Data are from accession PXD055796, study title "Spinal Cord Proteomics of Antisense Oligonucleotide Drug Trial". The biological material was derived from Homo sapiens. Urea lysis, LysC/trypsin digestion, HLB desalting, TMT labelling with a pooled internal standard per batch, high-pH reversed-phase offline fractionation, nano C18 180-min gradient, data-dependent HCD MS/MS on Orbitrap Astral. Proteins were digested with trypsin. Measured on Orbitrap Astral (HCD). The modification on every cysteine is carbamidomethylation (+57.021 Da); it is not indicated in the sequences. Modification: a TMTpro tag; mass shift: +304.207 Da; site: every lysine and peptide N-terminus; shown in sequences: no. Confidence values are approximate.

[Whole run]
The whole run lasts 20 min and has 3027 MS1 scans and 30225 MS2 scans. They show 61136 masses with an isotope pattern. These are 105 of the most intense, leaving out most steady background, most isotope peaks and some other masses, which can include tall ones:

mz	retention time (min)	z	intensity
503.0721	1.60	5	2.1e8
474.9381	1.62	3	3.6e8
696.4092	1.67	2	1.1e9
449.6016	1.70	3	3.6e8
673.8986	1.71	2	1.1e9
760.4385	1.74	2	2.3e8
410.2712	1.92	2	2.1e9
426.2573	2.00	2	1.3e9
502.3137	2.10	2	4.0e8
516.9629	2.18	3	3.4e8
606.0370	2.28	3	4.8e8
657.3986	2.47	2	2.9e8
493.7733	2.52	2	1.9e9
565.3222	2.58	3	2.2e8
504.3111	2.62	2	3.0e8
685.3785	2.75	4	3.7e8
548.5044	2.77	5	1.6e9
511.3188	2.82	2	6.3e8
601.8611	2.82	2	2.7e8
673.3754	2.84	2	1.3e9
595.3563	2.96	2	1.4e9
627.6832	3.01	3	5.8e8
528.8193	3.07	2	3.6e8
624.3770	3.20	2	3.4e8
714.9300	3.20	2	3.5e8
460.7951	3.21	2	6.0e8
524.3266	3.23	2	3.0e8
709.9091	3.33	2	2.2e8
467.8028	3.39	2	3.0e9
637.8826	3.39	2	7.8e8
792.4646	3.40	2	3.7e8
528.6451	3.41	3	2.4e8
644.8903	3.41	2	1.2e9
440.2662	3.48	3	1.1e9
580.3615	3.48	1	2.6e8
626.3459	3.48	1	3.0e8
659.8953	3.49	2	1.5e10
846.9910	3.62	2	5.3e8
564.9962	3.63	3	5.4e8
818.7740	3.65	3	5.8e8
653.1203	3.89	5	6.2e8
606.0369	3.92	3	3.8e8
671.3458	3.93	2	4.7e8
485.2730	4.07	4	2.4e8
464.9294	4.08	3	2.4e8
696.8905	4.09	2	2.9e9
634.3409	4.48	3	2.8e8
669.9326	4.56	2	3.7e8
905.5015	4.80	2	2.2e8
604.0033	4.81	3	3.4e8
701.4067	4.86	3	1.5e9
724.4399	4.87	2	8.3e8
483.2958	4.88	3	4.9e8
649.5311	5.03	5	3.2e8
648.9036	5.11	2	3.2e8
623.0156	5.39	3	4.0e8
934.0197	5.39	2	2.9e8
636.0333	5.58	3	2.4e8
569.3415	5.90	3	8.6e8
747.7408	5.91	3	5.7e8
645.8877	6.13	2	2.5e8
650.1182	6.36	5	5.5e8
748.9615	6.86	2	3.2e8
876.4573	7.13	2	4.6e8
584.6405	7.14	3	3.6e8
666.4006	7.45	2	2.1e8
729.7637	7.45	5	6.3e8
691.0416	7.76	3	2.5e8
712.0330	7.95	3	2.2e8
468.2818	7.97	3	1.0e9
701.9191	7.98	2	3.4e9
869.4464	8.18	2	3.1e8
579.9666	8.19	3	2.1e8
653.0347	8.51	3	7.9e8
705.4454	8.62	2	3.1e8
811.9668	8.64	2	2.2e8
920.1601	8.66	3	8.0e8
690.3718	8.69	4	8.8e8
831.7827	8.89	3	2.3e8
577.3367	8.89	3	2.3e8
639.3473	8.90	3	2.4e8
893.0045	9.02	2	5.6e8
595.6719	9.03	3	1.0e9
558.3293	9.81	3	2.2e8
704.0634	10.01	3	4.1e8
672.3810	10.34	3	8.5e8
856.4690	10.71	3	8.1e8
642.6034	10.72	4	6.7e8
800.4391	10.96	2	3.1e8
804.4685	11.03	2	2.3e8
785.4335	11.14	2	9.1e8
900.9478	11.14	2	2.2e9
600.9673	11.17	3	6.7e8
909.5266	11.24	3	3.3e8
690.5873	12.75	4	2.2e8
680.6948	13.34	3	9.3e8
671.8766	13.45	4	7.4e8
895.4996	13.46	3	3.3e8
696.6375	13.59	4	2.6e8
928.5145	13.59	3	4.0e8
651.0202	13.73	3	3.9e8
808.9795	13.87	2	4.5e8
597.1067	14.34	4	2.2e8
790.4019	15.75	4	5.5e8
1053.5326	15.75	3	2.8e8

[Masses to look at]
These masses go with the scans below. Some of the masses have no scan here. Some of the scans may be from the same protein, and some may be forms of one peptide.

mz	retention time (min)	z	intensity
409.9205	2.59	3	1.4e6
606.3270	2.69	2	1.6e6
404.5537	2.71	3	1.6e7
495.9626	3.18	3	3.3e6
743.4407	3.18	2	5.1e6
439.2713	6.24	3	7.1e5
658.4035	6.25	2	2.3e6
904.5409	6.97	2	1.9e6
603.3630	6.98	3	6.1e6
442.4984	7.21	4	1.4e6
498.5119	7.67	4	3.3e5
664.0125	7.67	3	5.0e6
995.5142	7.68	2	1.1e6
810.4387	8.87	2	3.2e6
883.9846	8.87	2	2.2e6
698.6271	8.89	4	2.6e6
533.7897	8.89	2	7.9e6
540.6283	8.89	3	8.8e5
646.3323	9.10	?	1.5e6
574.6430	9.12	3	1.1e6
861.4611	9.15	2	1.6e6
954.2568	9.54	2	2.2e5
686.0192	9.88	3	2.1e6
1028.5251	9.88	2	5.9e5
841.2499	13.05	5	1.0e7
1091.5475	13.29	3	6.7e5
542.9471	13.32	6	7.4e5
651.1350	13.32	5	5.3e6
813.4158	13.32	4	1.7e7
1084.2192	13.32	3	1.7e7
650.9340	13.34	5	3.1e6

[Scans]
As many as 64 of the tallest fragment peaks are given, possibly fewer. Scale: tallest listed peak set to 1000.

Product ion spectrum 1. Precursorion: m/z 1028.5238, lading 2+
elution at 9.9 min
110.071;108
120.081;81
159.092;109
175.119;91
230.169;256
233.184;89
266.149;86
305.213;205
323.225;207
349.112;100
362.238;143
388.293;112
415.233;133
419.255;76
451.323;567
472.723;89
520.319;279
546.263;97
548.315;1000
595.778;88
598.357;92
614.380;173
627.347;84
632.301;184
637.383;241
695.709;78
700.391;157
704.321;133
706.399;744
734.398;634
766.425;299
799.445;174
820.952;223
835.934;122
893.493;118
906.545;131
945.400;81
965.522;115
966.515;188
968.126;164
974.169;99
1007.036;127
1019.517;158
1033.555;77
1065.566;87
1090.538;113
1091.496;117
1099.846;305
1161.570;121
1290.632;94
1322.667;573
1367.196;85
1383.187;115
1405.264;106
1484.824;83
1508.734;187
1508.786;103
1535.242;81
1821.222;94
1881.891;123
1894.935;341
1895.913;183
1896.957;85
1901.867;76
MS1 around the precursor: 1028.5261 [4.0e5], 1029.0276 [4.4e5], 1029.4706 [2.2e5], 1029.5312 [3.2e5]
Interpretation: GWWPCVAEEGEK, almost certain
Source protein: Dysferlin (DYSF, O75923)
Annotated peaks:
Imm-W 159.092
intact tag 305.213
b1 362.238
y1 451.323
a2 520.319
b2 548.315
y3 637.383
a3 706.399
b3 734.398
y4 766.425
y6 966.515
parent-H2O²⁺ 1019.517
y7 1065.566
b6 1090.538
b7 1161.570
b8 1290.632
y9 1322.667
y10 1508.734

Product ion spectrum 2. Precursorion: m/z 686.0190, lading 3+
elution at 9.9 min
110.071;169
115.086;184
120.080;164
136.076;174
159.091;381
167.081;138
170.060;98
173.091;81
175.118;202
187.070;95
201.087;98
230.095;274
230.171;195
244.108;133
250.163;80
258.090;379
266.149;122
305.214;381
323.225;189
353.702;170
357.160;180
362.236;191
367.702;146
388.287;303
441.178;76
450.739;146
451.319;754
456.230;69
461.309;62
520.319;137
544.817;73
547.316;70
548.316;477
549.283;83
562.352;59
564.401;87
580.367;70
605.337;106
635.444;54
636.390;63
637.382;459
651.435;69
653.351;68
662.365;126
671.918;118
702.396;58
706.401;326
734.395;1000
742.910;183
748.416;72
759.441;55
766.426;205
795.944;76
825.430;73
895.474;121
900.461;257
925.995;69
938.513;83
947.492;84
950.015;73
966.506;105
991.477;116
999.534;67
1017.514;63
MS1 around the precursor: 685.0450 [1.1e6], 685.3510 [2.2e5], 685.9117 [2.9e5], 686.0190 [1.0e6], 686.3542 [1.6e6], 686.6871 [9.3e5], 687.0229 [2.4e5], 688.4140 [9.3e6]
The same neutral mass as scan 1, at another charge and at about the same time. Shared peaks include scan 1's b1, b2, b3, y1, y3, y4 and y6.
Interpretation: GWWPCVAEEGEK, almost certain
Source protein: Dysferlin (DYSF, O75923)
Annotated peaks:
Imm-W 159.091
internal AE-CO 173.091
internal EG 187.070
internal AE 201.087
internal PC-CO 230.095
internal PC 258.090
intact tag 305.214
internal PCV 357.160
b1 362.236
y1 451.319
a2 520.319
b2 548.316
y2-H2O 562.352
y2 580.367
y3 637.382
a3 706.401
b3 734.395
y4-H2O 748.416
y4 766.426
y5 895.474
y6 966.506
b5 991.477

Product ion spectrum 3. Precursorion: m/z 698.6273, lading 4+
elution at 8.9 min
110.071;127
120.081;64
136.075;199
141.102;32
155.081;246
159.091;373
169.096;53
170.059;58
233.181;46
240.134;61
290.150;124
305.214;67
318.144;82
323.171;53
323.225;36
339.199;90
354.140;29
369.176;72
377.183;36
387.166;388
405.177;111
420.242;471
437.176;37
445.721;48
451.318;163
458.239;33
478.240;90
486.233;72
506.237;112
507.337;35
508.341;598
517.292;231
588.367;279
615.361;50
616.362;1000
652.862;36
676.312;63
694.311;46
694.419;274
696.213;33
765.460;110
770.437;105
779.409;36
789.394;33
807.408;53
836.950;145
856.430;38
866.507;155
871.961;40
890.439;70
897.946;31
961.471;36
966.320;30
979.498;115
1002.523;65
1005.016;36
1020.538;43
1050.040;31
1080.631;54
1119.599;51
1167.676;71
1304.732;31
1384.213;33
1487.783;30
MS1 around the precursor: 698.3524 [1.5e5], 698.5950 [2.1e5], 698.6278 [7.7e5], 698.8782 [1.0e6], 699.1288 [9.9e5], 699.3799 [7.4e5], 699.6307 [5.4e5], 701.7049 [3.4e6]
Interpretation: DPVPGYSVPAAEHSTITAWGK, almost certain
Source protein: Nicotinamide phosphoribosyltransferase (NAMPT, P43490)
Annotated peaks:
Imm-H 110.071
Imm-Y 136.075
internal PA-CO 141.102
internal PG 155.081
Imm-W 159.091
internal PA 169.096
internal PAA 240.134
intact tag 305.214
internal PGY 318.144
y3-NH3²⁺ 339.199
internal EHS 354.140
internal PAAE 369.176
internal PGYS 405.177
b1 420.242
y1 451.318
internal PAAEH 506.237
y2 508.341
b2 517.292
a3 588.367
b3 616.362
y9²⁺ 652.862
y3 694.419
y4 765.460
b5 770.437
y12-H2O²⁺ 779.409
y13²⁺ 836.950
b14²⁺ 856.430
y5 866.507
b15-H2O²⁺ 897.946
b7-H2O 1002.523
b17-H2O²⁺ 1005.016
b7 1020.538
y7 1080.631
b8 1119.599
y8 1167.676
y9 1304.732
b12 1487.783

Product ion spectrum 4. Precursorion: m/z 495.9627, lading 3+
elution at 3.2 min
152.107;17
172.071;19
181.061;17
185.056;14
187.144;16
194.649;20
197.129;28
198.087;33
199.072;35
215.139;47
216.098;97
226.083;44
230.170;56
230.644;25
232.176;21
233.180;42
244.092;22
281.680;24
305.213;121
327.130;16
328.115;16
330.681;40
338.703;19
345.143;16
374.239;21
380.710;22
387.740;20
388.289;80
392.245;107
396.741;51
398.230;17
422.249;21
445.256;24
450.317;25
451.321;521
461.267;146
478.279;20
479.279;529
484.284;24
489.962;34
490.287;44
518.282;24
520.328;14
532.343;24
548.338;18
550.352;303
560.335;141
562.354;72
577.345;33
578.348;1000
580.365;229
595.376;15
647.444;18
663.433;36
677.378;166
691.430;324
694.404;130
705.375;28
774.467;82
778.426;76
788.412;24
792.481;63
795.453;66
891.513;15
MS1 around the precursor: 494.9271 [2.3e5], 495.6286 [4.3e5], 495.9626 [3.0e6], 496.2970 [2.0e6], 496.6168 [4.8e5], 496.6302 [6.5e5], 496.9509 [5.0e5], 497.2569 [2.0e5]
Interpretation: SSVLTNEK, almost certain
Source protein: Sorbin and SH3 domain-containing protein 1 (SORBS1, Q9BX66)
Annotated peaks:
internal LT-CO 187.144
internal LT-H2O 197.129
internal TN-H2O 198.087
internal LT 215.139
internal TN 216.098
internal NE-H2O 226.083
internal NE 244.092
y2-H2O²⁺ 281.680
intact tag 305.213
internal TNE-H2O 327.130
y3-H2O²⁺ 338.703
internal TNE 345.143
b1 392.245
y4²⁺ 398.230
y1 451.321
b2-H2O 461.267
b2 479.279
parent-H2O³⁺ 489.962
parent-NH3³⁺ 490.287
a3 550.352
b3-H2O 560.335
y2-H2O 562.354
b3 578.348
y2 580.365
a4 663.433
y3-NH3 677.378
b4 691.430
y3 694.404
b5-H2O 774.467
y4-NH3 778.426
b5 792.481
y4 795.453
y5-NH3 891.513

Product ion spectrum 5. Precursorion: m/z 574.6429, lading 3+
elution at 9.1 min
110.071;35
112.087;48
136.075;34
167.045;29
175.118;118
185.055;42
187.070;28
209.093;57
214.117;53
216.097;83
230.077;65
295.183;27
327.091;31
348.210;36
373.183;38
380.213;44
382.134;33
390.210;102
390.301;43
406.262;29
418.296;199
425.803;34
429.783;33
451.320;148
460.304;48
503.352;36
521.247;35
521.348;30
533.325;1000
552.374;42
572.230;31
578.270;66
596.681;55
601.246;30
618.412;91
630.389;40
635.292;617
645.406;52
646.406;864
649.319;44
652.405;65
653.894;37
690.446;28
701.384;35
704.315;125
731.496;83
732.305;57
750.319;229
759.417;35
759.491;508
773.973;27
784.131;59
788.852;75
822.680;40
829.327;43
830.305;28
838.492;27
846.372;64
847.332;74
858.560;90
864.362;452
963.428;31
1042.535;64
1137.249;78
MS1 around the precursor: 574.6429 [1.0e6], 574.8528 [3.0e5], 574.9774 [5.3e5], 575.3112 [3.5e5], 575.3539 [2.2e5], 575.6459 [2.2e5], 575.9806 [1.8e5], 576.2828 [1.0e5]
Interpretation: IDILVNN[+0.9840]GGMSQR, almost certain
Source protein: Dehydrogenase/reductase SDR family member 7 (DHRS7, Q9Y394)
Annotated peaks:
Imm-R-NH3 112.087
y1 175.118
internal VN 214.117
internal SQ 216.097
internal NN[+0.9840] 230.077
y3-NH3 373.183
y3 390.210
a1 390.301
b1 418.296
y4 521.247
b2 533.325
y5 578.270
a3 618.412
y6 635.292
b3 646.406
a4 731.496
y7-H2O 732.305
y7 750.319
b4 759.491
y8-NH3 847.332
b5 858.560
y8 864.362
y9 963.428

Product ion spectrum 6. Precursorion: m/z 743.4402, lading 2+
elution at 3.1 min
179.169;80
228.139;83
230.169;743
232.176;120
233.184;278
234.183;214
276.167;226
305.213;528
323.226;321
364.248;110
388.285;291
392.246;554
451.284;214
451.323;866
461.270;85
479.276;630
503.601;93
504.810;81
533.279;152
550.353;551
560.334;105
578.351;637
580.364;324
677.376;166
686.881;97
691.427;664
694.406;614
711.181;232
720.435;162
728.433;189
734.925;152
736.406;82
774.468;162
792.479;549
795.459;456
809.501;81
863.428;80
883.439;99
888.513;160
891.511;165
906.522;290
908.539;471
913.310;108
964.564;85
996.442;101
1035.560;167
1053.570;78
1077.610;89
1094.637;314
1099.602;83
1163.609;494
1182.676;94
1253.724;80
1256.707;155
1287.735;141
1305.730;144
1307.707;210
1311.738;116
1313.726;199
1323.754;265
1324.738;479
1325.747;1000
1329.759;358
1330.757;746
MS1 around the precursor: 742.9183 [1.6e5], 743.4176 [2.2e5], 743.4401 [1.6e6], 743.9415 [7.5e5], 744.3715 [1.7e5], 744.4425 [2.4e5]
The same neutral mass as scan 4, at another charge and at about the same time. The peaks in common include scan 4's b2, b3, b4, b5, y1, y2, y3 and y4.
Interpretation: SSVLTNEK, almost certain
Source protein: Sorbin and SH3 domain-containing protein 1 (SORBS1, Q9BX66)
Annotated peaks:
intact tag 305.213
a1 364.248
b1 392.246
a2 451.284
y1 451.323
b2-H2O 461.270
b2 479.276
a3 550.353
b3-H2O 560.334
b3 578.351
y2 580.364
y3-NH3 677.376
b4 691.427
y3 694.406
parent-NH3²⁺ 734.925
b5-H2O 774.468
b5 792.479
y4 795.459
b6-H2O 888.513
y5-NH3 891.511
b6 906.522
y5 908.539
b7 1035.560
y7-NH3 1077.610
y7 1094.637

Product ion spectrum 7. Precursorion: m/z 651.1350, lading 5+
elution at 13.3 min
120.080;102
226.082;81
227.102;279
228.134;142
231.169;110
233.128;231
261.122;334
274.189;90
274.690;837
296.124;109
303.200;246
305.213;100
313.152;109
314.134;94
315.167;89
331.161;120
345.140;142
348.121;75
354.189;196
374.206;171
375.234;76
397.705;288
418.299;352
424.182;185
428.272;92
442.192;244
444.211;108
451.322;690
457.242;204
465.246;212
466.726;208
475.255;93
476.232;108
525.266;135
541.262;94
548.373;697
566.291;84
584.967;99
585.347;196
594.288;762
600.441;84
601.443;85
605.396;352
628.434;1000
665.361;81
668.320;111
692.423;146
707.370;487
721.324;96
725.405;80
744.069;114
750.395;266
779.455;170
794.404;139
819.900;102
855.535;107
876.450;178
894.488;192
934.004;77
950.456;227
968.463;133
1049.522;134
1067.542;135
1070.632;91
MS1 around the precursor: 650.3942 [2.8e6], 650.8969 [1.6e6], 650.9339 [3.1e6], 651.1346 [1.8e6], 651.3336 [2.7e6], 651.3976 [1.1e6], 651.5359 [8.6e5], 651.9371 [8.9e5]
Interpretation: CELSSSVQTDINLPYLTMDSSGPK picked at isotope +1, almost certain
Source protein: Stress-70 protein, mitochondrial (HSPA9, P38646)
Annotated peaks:
internal VQ 228.134
internal PY-CO 233.128
internal PY 261.122
y2²⁺ 274.690
y3²⁺ 303.200
intact tag 305.213
internal SVQ 315.167
internal QTD 345.140
internal TMD 348.121
internal LPY 374.206
internal VQTD 444.211
y1 451.322
b1 465.246
internal PYLT 475.255
y2 548.373
a2 566.291
b2 594.288
y3 605.396
y4 692.423
b3 707.370
internal PYLTMD 721.324
y11²⁺ 750.395
y5 779.455
b4 794.404
y6 894.488
b6-H2O 950.456
b6 968.463
b7-H2O 1049.522
b7 1067.542

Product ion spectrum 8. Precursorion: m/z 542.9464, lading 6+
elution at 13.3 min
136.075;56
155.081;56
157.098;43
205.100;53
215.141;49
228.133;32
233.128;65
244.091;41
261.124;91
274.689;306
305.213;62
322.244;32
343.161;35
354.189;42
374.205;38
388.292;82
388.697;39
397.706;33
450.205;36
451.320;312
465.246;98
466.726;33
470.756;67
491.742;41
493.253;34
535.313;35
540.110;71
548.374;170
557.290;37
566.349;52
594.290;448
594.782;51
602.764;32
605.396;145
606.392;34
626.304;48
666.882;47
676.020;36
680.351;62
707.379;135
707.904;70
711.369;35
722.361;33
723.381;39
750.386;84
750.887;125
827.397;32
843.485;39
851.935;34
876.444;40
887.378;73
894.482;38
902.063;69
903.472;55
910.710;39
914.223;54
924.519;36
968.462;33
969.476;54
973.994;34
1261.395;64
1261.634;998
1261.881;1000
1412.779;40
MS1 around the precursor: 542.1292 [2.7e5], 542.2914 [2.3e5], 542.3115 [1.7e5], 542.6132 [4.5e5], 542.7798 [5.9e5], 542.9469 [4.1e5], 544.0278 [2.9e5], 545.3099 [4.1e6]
Interpretation: CELSSSVQTDINLPYLTMDSSGPK picked at isotope +2, highly likely
Source protein: Stress-70 protein, mitochondrial (HSPA9, P38646)
Annotated peaks:
Imm-Y 136.075
y2²⁺ 274.689
intact tag 305.213
internal DIN 343.161
internal LPY 374.205
y1 451.320
b1 465.246
y2 548.374
b2 594.290
y3 605.396
b3 707.379
y11²⁺ 750.386
y11²⁺ isotope 750.887
y6 894.482
b6 968.462

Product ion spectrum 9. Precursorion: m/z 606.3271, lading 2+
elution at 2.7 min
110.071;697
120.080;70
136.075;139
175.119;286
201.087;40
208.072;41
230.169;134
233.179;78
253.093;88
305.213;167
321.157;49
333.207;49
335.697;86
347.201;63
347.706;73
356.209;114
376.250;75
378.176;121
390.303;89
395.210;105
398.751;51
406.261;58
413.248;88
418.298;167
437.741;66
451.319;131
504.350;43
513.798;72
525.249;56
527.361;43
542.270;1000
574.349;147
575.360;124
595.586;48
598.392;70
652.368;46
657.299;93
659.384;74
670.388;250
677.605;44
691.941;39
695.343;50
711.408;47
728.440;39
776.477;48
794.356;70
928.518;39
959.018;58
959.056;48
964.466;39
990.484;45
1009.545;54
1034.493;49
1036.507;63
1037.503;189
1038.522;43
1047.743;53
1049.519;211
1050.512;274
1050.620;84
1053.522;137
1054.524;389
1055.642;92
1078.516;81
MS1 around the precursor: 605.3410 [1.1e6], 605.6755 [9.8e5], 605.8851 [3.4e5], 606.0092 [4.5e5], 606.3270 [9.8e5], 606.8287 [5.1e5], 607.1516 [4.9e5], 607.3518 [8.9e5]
Interpretation: LHDFGYR, almost certain
Source protein: Nicotinamide phosphoribosyltransferase (NAMPT, P43490)
Annotated peaks:
Imm-H 110.071
Imm-F 120.080
Imm-Y 136.075
y1 175.119
internal HD 253.093
intact tag 305.213
y2-NH3 321.157
y3-NH3 378.176
a1 390.303
y3 395.210
b1 418.298
b5²⁺ 437.741
y4-NH3 525.249
a2 527.361
y4 542.270
b3-H2O 652.368
y5 657.299
b3 670.388
y6 794.356

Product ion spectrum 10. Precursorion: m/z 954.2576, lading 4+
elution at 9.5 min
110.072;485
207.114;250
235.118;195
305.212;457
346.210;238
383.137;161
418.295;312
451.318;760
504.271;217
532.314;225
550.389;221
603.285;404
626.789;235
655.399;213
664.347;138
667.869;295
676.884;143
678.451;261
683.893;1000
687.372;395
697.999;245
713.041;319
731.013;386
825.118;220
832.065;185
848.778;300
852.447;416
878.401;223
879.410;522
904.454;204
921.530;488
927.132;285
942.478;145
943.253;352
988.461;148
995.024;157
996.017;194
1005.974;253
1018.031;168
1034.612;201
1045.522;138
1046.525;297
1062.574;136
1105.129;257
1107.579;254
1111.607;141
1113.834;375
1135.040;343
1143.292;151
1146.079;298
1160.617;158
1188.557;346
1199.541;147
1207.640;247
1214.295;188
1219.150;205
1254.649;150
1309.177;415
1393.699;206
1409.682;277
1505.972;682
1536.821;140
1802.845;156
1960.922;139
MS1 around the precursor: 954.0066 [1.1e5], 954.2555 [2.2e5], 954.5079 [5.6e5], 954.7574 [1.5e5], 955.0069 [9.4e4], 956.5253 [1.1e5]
Interpretation: LATDKNDPHLCDFIETHYLNEQVK picked at isotope +1, highly likely
Source protein: Ferritin heavy chain (FTH1, P02794)
Annotated peaks:
Imm-H 110.072
intact tag 305.212
b1 418.295
y1 451.318
y2 550.389
y8²⁺ 667.869
y3 678.451
b7²⁺ 683.893
y5 921.530
b18³⁺ 927.132
b12²⁺ 995.024
y6 1034.612

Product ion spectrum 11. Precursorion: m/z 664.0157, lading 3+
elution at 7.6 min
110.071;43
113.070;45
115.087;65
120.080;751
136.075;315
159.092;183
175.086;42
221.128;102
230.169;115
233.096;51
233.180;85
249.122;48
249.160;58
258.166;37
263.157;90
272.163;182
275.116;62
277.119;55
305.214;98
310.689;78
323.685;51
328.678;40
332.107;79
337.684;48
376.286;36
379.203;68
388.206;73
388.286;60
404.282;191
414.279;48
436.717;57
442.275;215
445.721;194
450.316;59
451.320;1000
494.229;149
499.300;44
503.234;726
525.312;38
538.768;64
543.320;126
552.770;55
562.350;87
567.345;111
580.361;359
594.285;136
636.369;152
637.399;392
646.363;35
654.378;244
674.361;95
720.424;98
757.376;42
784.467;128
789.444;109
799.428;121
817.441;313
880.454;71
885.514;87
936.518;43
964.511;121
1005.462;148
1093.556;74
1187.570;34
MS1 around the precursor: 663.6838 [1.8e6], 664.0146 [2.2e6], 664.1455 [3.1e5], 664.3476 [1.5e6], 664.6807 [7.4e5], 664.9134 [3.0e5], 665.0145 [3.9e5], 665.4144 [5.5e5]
Interpretation: VYSYFECREK picked at isotope +1, almost certain
Source protein: Nicotinamide phosphoribosyltransferase (NAMPT, P43490)
Annotated peaks:
Imm-F 120.080
Imm-Y 136.075
internal FE-CO 249.122
internal FE 277.119
intact tag 305.214
a1 376.286
b1 404.282
y1 451.320
y2-H2O 562.350
b2 567.345
y2 580.361
b3-H2O 636.369
b3 654.378
a4 789.444
b4-H2O 799.428
b4 817.441
a5 936.518
b5 964.511
b6 1093.556

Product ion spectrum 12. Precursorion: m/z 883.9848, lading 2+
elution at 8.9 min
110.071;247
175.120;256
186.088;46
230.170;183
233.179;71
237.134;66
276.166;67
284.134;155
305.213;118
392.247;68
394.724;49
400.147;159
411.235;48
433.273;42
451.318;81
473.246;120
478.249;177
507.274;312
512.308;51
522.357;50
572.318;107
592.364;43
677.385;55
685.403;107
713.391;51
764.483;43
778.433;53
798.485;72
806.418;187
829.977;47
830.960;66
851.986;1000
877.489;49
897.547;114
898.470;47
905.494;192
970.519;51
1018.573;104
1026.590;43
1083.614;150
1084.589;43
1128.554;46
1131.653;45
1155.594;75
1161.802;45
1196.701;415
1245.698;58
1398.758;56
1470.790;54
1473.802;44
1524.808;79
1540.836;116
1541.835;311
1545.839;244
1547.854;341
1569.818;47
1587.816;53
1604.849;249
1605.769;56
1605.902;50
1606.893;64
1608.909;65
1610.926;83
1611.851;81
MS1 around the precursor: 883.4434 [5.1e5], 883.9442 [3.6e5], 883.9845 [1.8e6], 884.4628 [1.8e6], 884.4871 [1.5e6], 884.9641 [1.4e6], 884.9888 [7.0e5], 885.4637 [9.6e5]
Interpretation: SDIGEVILVGGM[+15.9949]TR, almost certain
Source protein: Stress-70 protein, mitochondrial (HSPA9, P38646)
Annotated peaks:
y1 175.120
y2 276.166
intact tag 305.213
b1 392.247
y5-CH4SO 473.246
b2 507.274
y6-CH4SO 572.318
a3 592.364
b4 677.385
y7-CH4SO 685.403
a5 778.433
y8-CH4SO 798.485
b5 806.418
parent-CH4SO²⁺ 851.986
y9-CH4SO 897.547
b6 905.494
b7 1018.573
y10-CH4SO 1026.590
y11-CH4SO 1083.614
b8 1131.653
y12-CH4SO 1196.701
b12-H2O 1473.802

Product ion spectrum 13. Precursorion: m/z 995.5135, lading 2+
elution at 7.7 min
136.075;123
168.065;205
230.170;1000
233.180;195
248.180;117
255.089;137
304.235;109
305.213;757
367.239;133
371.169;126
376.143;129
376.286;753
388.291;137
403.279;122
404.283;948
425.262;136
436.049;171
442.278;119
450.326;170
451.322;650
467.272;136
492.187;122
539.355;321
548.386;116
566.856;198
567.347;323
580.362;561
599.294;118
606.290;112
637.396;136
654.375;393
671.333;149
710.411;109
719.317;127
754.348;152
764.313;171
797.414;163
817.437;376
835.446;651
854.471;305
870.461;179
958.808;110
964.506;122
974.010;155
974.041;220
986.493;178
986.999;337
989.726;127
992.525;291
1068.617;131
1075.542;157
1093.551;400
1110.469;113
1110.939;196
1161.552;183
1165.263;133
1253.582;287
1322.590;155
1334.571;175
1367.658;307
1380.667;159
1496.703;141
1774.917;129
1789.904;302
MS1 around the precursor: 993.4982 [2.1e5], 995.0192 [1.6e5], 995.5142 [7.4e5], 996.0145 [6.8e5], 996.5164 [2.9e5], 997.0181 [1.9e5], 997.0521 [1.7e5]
Interpretation: VYSYFECREK picked at isotope +1, highly likely
Source protein: Nicotinamide phosphoribosyltransferase (NAMPT, P43490)
Annotated peaks:
Imm-Y 136.075
intact tag 305.213
a1 376.286
b1 404.283
y1 451.322
a2 539.355
b2 567.347
y2 580.362
b3 654.375
b4 817.437
b5 964.506
b6-H2O 1075.542
b6 1093.551
b7 1253.582

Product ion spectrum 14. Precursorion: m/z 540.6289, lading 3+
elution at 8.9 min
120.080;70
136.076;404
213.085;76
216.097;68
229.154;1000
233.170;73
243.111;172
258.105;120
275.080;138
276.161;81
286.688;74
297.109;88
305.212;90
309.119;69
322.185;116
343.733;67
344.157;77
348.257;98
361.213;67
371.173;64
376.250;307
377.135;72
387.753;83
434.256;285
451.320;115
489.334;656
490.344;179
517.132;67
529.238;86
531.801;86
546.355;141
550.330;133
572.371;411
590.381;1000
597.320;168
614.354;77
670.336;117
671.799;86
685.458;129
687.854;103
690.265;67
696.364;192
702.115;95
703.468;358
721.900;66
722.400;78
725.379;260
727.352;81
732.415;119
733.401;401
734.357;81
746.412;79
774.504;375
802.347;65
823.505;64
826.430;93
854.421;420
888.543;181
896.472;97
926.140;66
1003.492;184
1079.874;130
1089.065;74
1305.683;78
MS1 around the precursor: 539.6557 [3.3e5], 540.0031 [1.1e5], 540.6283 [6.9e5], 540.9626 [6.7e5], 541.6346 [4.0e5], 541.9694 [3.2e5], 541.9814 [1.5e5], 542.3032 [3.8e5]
Interpretation: AITIANQTNCPL, almost certain
Source protein: Dihydropyrimidinase-related protein 2 (DPYSL2, Q16555)
Annotated peaks:
internal TN 216.097
y2 229.154
internal NC 275.080
intact tag 305.212
internal NQT 344.157
a1 348.257
y3-H2O 371.173
b1 376.250
b2 489.334
b3-H2O 572.371
b3 590.381
b4-H2O 685.458
b4 703.468
b5 774.504
b6 888.543

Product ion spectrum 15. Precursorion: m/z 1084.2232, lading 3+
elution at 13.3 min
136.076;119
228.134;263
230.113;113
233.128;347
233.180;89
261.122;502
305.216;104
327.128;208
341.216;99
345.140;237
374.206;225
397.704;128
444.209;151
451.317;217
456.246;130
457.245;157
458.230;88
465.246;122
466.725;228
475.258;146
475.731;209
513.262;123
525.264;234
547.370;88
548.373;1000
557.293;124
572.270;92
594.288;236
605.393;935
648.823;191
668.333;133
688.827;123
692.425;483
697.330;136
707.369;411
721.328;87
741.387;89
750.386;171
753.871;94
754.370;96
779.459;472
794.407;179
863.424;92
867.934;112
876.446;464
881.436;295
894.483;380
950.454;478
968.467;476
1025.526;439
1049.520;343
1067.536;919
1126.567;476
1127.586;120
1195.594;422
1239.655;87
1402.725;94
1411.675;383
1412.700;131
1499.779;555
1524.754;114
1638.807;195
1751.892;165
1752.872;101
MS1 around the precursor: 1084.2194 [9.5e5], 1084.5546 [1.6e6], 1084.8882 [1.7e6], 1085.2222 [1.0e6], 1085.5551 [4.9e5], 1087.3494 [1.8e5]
Interpretation: CELSSSVQTDINLPYLTMDSSGPK, almost certain
Source protein: Stress-70 protein, mitochondrial (HSPA9, P38646)
Annotated peaks:
Imm-Y 136.076
internal VQ 228.134
internal QT 230.113
internal PY-CO 233.128
internal PY 261.122
intact tag 305.216
internal QTD-H2O 327.128
internal INL 341.216
internal QTD 345.140
internal LPY 374.206
internal VQTD 444.209
y1 451.317
internal DINL 456.246
b1 465.246
internal PYLT 475.258
y7²⁺ 513.262
y2 548.373
b2 594.288
y3 605.393
y4 692.425
b3 707.369
internal PYLTMD 721.328
y11-H2O²⁺ 741.387
y11²⁺ 750.386
y5 779.459
b4 794.407
b5-H2O 863.424
b5 881.436
y6 894.483
b6-H2O 950.454
b6 968.467
y7 1025.526
b7-H2O 1049.520
b7 1067.536
y8 1126.567
b8 1195.594
y9 1239.655
y10 1402.725
b10 1411.675
y11 1499.779
b11 1524.754
b12 1638.807
b13 1751.892

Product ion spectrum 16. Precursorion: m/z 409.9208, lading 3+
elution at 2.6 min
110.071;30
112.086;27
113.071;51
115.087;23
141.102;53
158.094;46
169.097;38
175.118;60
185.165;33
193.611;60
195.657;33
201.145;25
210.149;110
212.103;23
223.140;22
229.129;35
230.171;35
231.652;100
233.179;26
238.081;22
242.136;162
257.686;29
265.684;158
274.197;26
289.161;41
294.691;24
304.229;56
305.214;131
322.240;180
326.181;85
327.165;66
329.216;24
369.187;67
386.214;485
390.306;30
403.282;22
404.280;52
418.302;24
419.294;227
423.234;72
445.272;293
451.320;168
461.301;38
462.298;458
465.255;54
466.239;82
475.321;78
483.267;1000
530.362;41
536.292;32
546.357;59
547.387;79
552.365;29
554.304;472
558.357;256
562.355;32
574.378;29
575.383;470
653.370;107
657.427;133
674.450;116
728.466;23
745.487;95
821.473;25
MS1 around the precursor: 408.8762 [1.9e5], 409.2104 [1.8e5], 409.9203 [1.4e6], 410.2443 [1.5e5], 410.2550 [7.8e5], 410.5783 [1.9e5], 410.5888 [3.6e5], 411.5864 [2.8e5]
Interpretation: R[+0.9840]IVAPPGGR, highly likely
Source protein: Dihydropyrimidinase-related protein 2 (DPYSL2, Q16555) (or a close relative)
Annotated peaks:
Imm-R-NH3 112.086
internal AP-CO 141.102
y1-NH3 158.094
internal AP 169.097
y1 175.118
y4²⁺ 193.611
internal PGG 212.103
b1²⁺ 231.652
y5²⁺ 242.136
y3 289.161
intact tag 305.214
b3-NH3²⁺ 329.216
y4-NH3 369.187
y4 386.214
b1 462.298
y5-NH3 466.239
y5 483.267
a2 547.387
y6 554.304
b2-NH3 558.357
b2 575.383
y7 653.370
b3-NH3 657.427
b3 674.450
b4-NH3 728.466
b4 745.487

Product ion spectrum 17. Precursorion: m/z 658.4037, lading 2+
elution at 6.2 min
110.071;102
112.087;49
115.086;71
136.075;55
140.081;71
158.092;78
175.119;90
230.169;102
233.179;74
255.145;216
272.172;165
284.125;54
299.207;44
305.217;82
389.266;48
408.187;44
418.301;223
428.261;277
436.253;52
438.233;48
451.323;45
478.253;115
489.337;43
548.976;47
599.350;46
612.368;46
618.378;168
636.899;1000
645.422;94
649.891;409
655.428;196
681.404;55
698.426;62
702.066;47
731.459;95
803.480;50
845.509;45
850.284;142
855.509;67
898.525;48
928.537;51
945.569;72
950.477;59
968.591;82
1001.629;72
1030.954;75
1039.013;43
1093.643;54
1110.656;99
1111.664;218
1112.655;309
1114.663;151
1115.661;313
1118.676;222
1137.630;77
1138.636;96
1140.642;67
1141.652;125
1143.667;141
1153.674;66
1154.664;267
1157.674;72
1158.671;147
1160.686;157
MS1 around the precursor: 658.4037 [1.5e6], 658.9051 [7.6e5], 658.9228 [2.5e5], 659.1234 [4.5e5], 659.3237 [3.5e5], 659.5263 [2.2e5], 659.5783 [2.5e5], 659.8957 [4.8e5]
Interpretation: LAELR[+0.9840]GVPR, highly likely
Source protein: Dihydropyrimidinase-related protein 2 (DPYSL2, Q16555)
Annotated peaks:
Imm-R-NH3 112.087
y1-NH3 158.092
y1 175.119
y2-NH3 255.145
y2 272.172
intact tag 305.217
b1 418.301
y4 428.261
b2 489.337
b3 618.378
parent-NH3²⁺ 649.891
y6-NH3 681.404
y6 698.426
b4 731.459
b6-NH3 928.537
b6 945.569

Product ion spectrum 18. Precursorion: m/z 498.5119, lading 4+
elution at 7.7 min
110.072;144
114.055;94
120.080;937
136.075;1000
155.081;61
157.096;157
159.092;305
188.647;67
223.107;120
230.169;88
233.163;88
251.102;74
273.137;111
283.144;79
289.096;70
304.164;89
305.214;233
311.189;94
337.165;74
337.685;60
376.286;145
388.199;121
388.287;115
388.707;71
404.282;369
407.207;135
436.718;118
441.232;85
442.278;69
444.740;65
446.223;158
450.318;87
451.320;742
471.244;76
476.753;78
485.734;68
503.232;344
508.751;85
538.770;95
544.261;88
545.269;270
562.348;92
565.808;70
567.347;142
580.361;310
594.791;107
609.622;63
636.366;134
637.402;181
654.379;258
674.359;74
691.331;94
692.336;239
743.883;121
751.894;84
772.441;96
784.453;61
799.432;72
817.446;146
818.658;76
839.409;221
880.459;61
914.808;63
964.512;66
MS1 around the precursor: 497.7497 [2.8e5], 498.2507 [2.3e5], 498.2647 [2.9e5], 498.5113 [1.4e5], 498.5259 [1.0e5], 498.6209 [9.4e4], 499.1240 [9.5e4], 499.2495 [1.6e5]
Interpretation: VYSYFECREK picked at isotope +2, highly likely
Source protein: Nicotinamide phosphoribosyltransferase (NAMPT, P43490)
Annotated peaks:
Imm-F 120.080
Imm-Y 136.075
internal YS-CO 223.107
internal YS 251.102
intact tag 305.214
a1 376.286
b1 404.282
y1 451.320
y2-H2O 562.348
b2 567.347
y2 580.361
b3-H2O 636.366
b3 654.379
b4-H2O 799.432
b4 817.446
b5 964.512

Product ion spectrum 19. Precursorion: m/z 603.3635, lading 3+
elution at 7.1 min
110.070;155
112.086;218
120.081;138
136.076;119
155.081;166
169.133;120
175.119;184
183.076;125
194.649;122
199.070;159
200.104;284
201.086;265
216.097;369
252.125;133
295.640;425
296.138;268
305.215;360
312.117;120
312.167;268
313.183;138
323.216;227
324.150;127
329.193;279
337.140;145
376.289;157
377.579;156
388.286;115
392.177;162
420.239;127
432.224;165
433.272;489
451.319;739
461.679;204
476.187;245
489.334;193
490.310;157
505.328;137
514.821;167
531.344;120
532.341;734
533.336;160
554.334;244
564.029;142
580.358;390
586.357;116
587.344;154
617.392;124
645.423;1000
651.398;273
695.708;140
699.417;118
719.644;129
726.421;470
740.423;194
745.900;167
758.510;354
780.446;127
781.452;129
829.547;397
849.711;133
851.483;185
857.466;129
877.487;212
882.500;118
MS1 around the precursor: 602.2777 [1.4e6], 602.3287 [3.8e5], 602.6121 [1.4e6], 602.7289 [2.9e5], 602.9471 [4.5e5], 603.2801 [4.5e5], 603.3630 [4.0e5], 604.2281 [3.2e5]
Interpretation: QVLLAQAEAEK, almost certain
Source protein: Flotillin-2 (FLOT2, Q14254)
Annotated peaks:
intact tag 305.215
b1 433.272
y1 451.319
b2 532.341
y2 580.358
b3 645.423
y3 651.398
b4 758.510
y4 780.446
b5 829.547
y5 851.483

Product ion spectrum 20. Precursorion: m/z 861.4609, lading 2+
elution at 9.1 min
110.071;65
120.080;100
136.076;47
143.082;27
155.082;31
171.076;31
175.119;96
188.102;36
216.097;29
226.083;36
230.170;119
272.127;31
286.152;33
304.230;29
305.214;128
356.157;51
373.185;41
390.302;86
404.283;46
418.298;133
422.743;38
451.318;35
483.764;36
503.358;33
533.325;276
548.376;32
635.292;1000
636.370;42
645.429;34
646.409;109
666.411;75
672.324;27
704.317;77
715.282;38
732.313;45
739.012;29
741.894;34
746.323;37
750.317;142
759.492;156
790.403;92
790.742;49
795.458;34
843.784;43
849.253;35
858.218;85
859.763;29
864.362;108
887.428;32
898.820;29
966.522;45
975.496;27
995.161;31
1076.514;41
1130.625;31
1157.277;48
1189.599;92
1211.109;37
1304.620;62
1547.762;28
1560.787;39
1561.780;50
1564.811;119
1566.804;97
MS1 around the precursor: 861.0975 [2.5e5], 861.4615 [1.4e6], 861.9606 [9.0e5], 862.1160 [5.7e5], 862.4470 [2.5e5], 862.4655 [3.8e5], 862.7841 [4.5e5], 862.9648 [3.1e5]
The same neutral mass as scan 5, in a different charge state and at about the same time. Shared peaks include that scan's b1, b2, b3, b4, y1, y6, y7 and y8.
Interpretation: IDILVNN[+0.9840]GGMSQR, almost certain
Source protein: Dehydrogenase/reductase SDR family member 7 (DHRS7, Q9Y394)
Annotated peaks:
y1 175.119
internal SQ-CO 188.102
internal SQ 216.097
y2-NH3 286.152
intact tag 305.214
y3-NH3 373.185
a1 390.302
b1 418.298
b2 533.325
y6 635.292
b3 646.409
y7-H2O 732.313
y7 750.317
b4 759.492
y8 864.362
y10 1076.514
y11 1189.599
y12 1304.620

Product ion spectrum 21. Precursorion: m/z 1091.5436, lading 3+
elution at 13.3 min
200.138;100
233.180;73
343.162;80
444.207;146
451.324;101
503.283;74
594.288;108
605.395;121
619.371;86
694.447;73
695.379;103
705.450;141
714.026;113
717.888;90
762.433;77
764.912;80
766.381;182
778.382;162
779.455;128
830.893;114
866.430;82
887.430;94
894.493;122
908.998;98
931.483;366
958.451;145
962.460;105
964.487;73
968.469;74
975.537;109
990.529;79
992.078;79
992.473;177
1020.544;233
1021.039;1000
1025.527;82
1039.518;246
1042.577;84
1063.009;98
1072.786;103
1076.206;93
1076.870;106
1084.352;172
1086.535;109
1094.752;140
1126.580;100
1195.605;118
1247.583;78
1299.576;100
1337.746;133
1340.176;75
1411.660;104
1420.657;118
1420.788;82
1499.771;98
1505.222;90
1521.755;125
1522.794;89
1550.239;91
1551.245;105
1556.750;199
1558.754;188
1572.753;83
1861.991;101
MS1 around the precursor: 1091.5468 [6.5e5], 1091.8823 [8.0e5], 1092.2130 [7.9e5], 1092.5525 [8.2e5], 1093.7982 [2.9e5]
Interpretation: no peptide assigned

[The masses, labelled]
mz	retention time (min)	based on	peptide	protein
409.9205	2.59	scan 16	R[+0.9840]IVAPPGGR	DPYSL2 (or a close relative)
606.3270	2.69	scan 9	LHDFGYR	NAMPT
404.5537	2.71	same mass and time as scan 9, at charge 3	LHDFGYR	NAMPT
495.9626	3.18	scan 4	SSVLTNEK	SORBS1
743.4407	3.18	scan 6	SSVLTNEK	SORBS1
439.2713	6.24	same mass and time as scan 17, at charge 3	LAELR[+0.9840]GVPR	DPYSL2
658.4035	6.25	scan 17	LAELR[+0.9840]GVPR	DPYSL2
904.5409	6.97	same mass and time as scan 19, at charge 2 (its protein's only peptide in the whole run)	QVLLAQAEAEK	FLOT2 (rests on one peptide)
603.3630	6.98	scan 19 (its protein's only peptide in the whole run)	QVLLAQAEAEK	FLOT2 (rests on one peptide)
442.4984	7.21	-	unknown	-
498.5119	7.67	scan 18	VYSYFECREK picked at isotope +2	NAMPT
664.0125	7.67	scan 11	VYSYFECREK picked at isotope +1	NAMPT
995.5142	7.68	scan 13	VYSYFECREK picked at isotope +1	NAMPT
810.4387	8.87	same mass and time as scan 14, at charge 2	AITIANQTNCPL	DPYSL2
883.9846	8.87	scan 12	SDIGEVILVGGM[+15.9949]TR	HSPA9
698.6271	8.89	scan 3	DPVPGYSVPAAEHSTITAWGK	NAMPT
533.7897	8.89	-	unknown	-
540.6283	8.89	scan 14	AITIANQTNCPL	DPYSL2
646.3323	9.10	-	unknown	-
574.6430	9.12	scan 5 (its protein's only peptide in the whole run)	IDILVNN[+0.9840]GGMSQR	DHRS7 (rests on one peptide)
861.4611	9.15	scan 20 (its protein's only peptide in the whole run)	IDILVNN[+0.9840]GGMSQR	DHRS7 (rests on one peptide)
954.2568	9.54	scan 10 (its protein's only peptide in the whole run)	LATDKNDPHLCDFIETHYLNEQVK picked at isotope +1	FTH1 (rests on one peptide)
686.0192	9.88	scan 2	GWWPCVAEEGEK	DYSF
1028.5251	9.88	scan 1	GWWPCVAEEGEK	DYSF
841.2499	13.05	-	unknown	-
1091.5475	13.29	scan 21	unknown	-
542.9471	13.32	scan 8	CELSSSVQTDINLPYLTMDSSGPK picked at isotope +2	HSPA9
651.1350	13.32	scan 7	CELSSSVQTDINLPYLTMDSSGPK picked at isotope +1	HSPA9
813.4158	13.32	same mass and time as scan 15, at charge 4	CELSSSVQTDINLPYLTMDSSGPK	HSPA9
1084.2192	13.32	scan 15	CELSSSVQTDINLPYLTMDSSGPK	HSPA9
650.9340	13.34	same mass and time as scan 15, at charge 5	CELSSSVQTDINLPYLTMDSSGPK	HSPA9

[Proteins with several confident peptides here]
- Scans 3, 9, 11, 13 and 18: 3 peptides of Nicotinamide phosphoribosyltransferase (NAMPT, P43490). These scans cover residues 33-42, 190-196 and 235-255 of its 491 residues.
- Scans 7, 8, 12 and 15: 2 peptides of Stress-70 protein, mitochondrial (HSPA9, P38646). These scans cover residues 317-340 and 378-391 of its 679 residues.
- Scans 14, 16 and 17: 3 peptides of Dihydropyrimidinase-related protein 2 (DPYSL2, Q16555). These scans cover residues 239-250, 488-496 and 557-565 of its 572 residues. 1 of the peptides could also come from a close relative.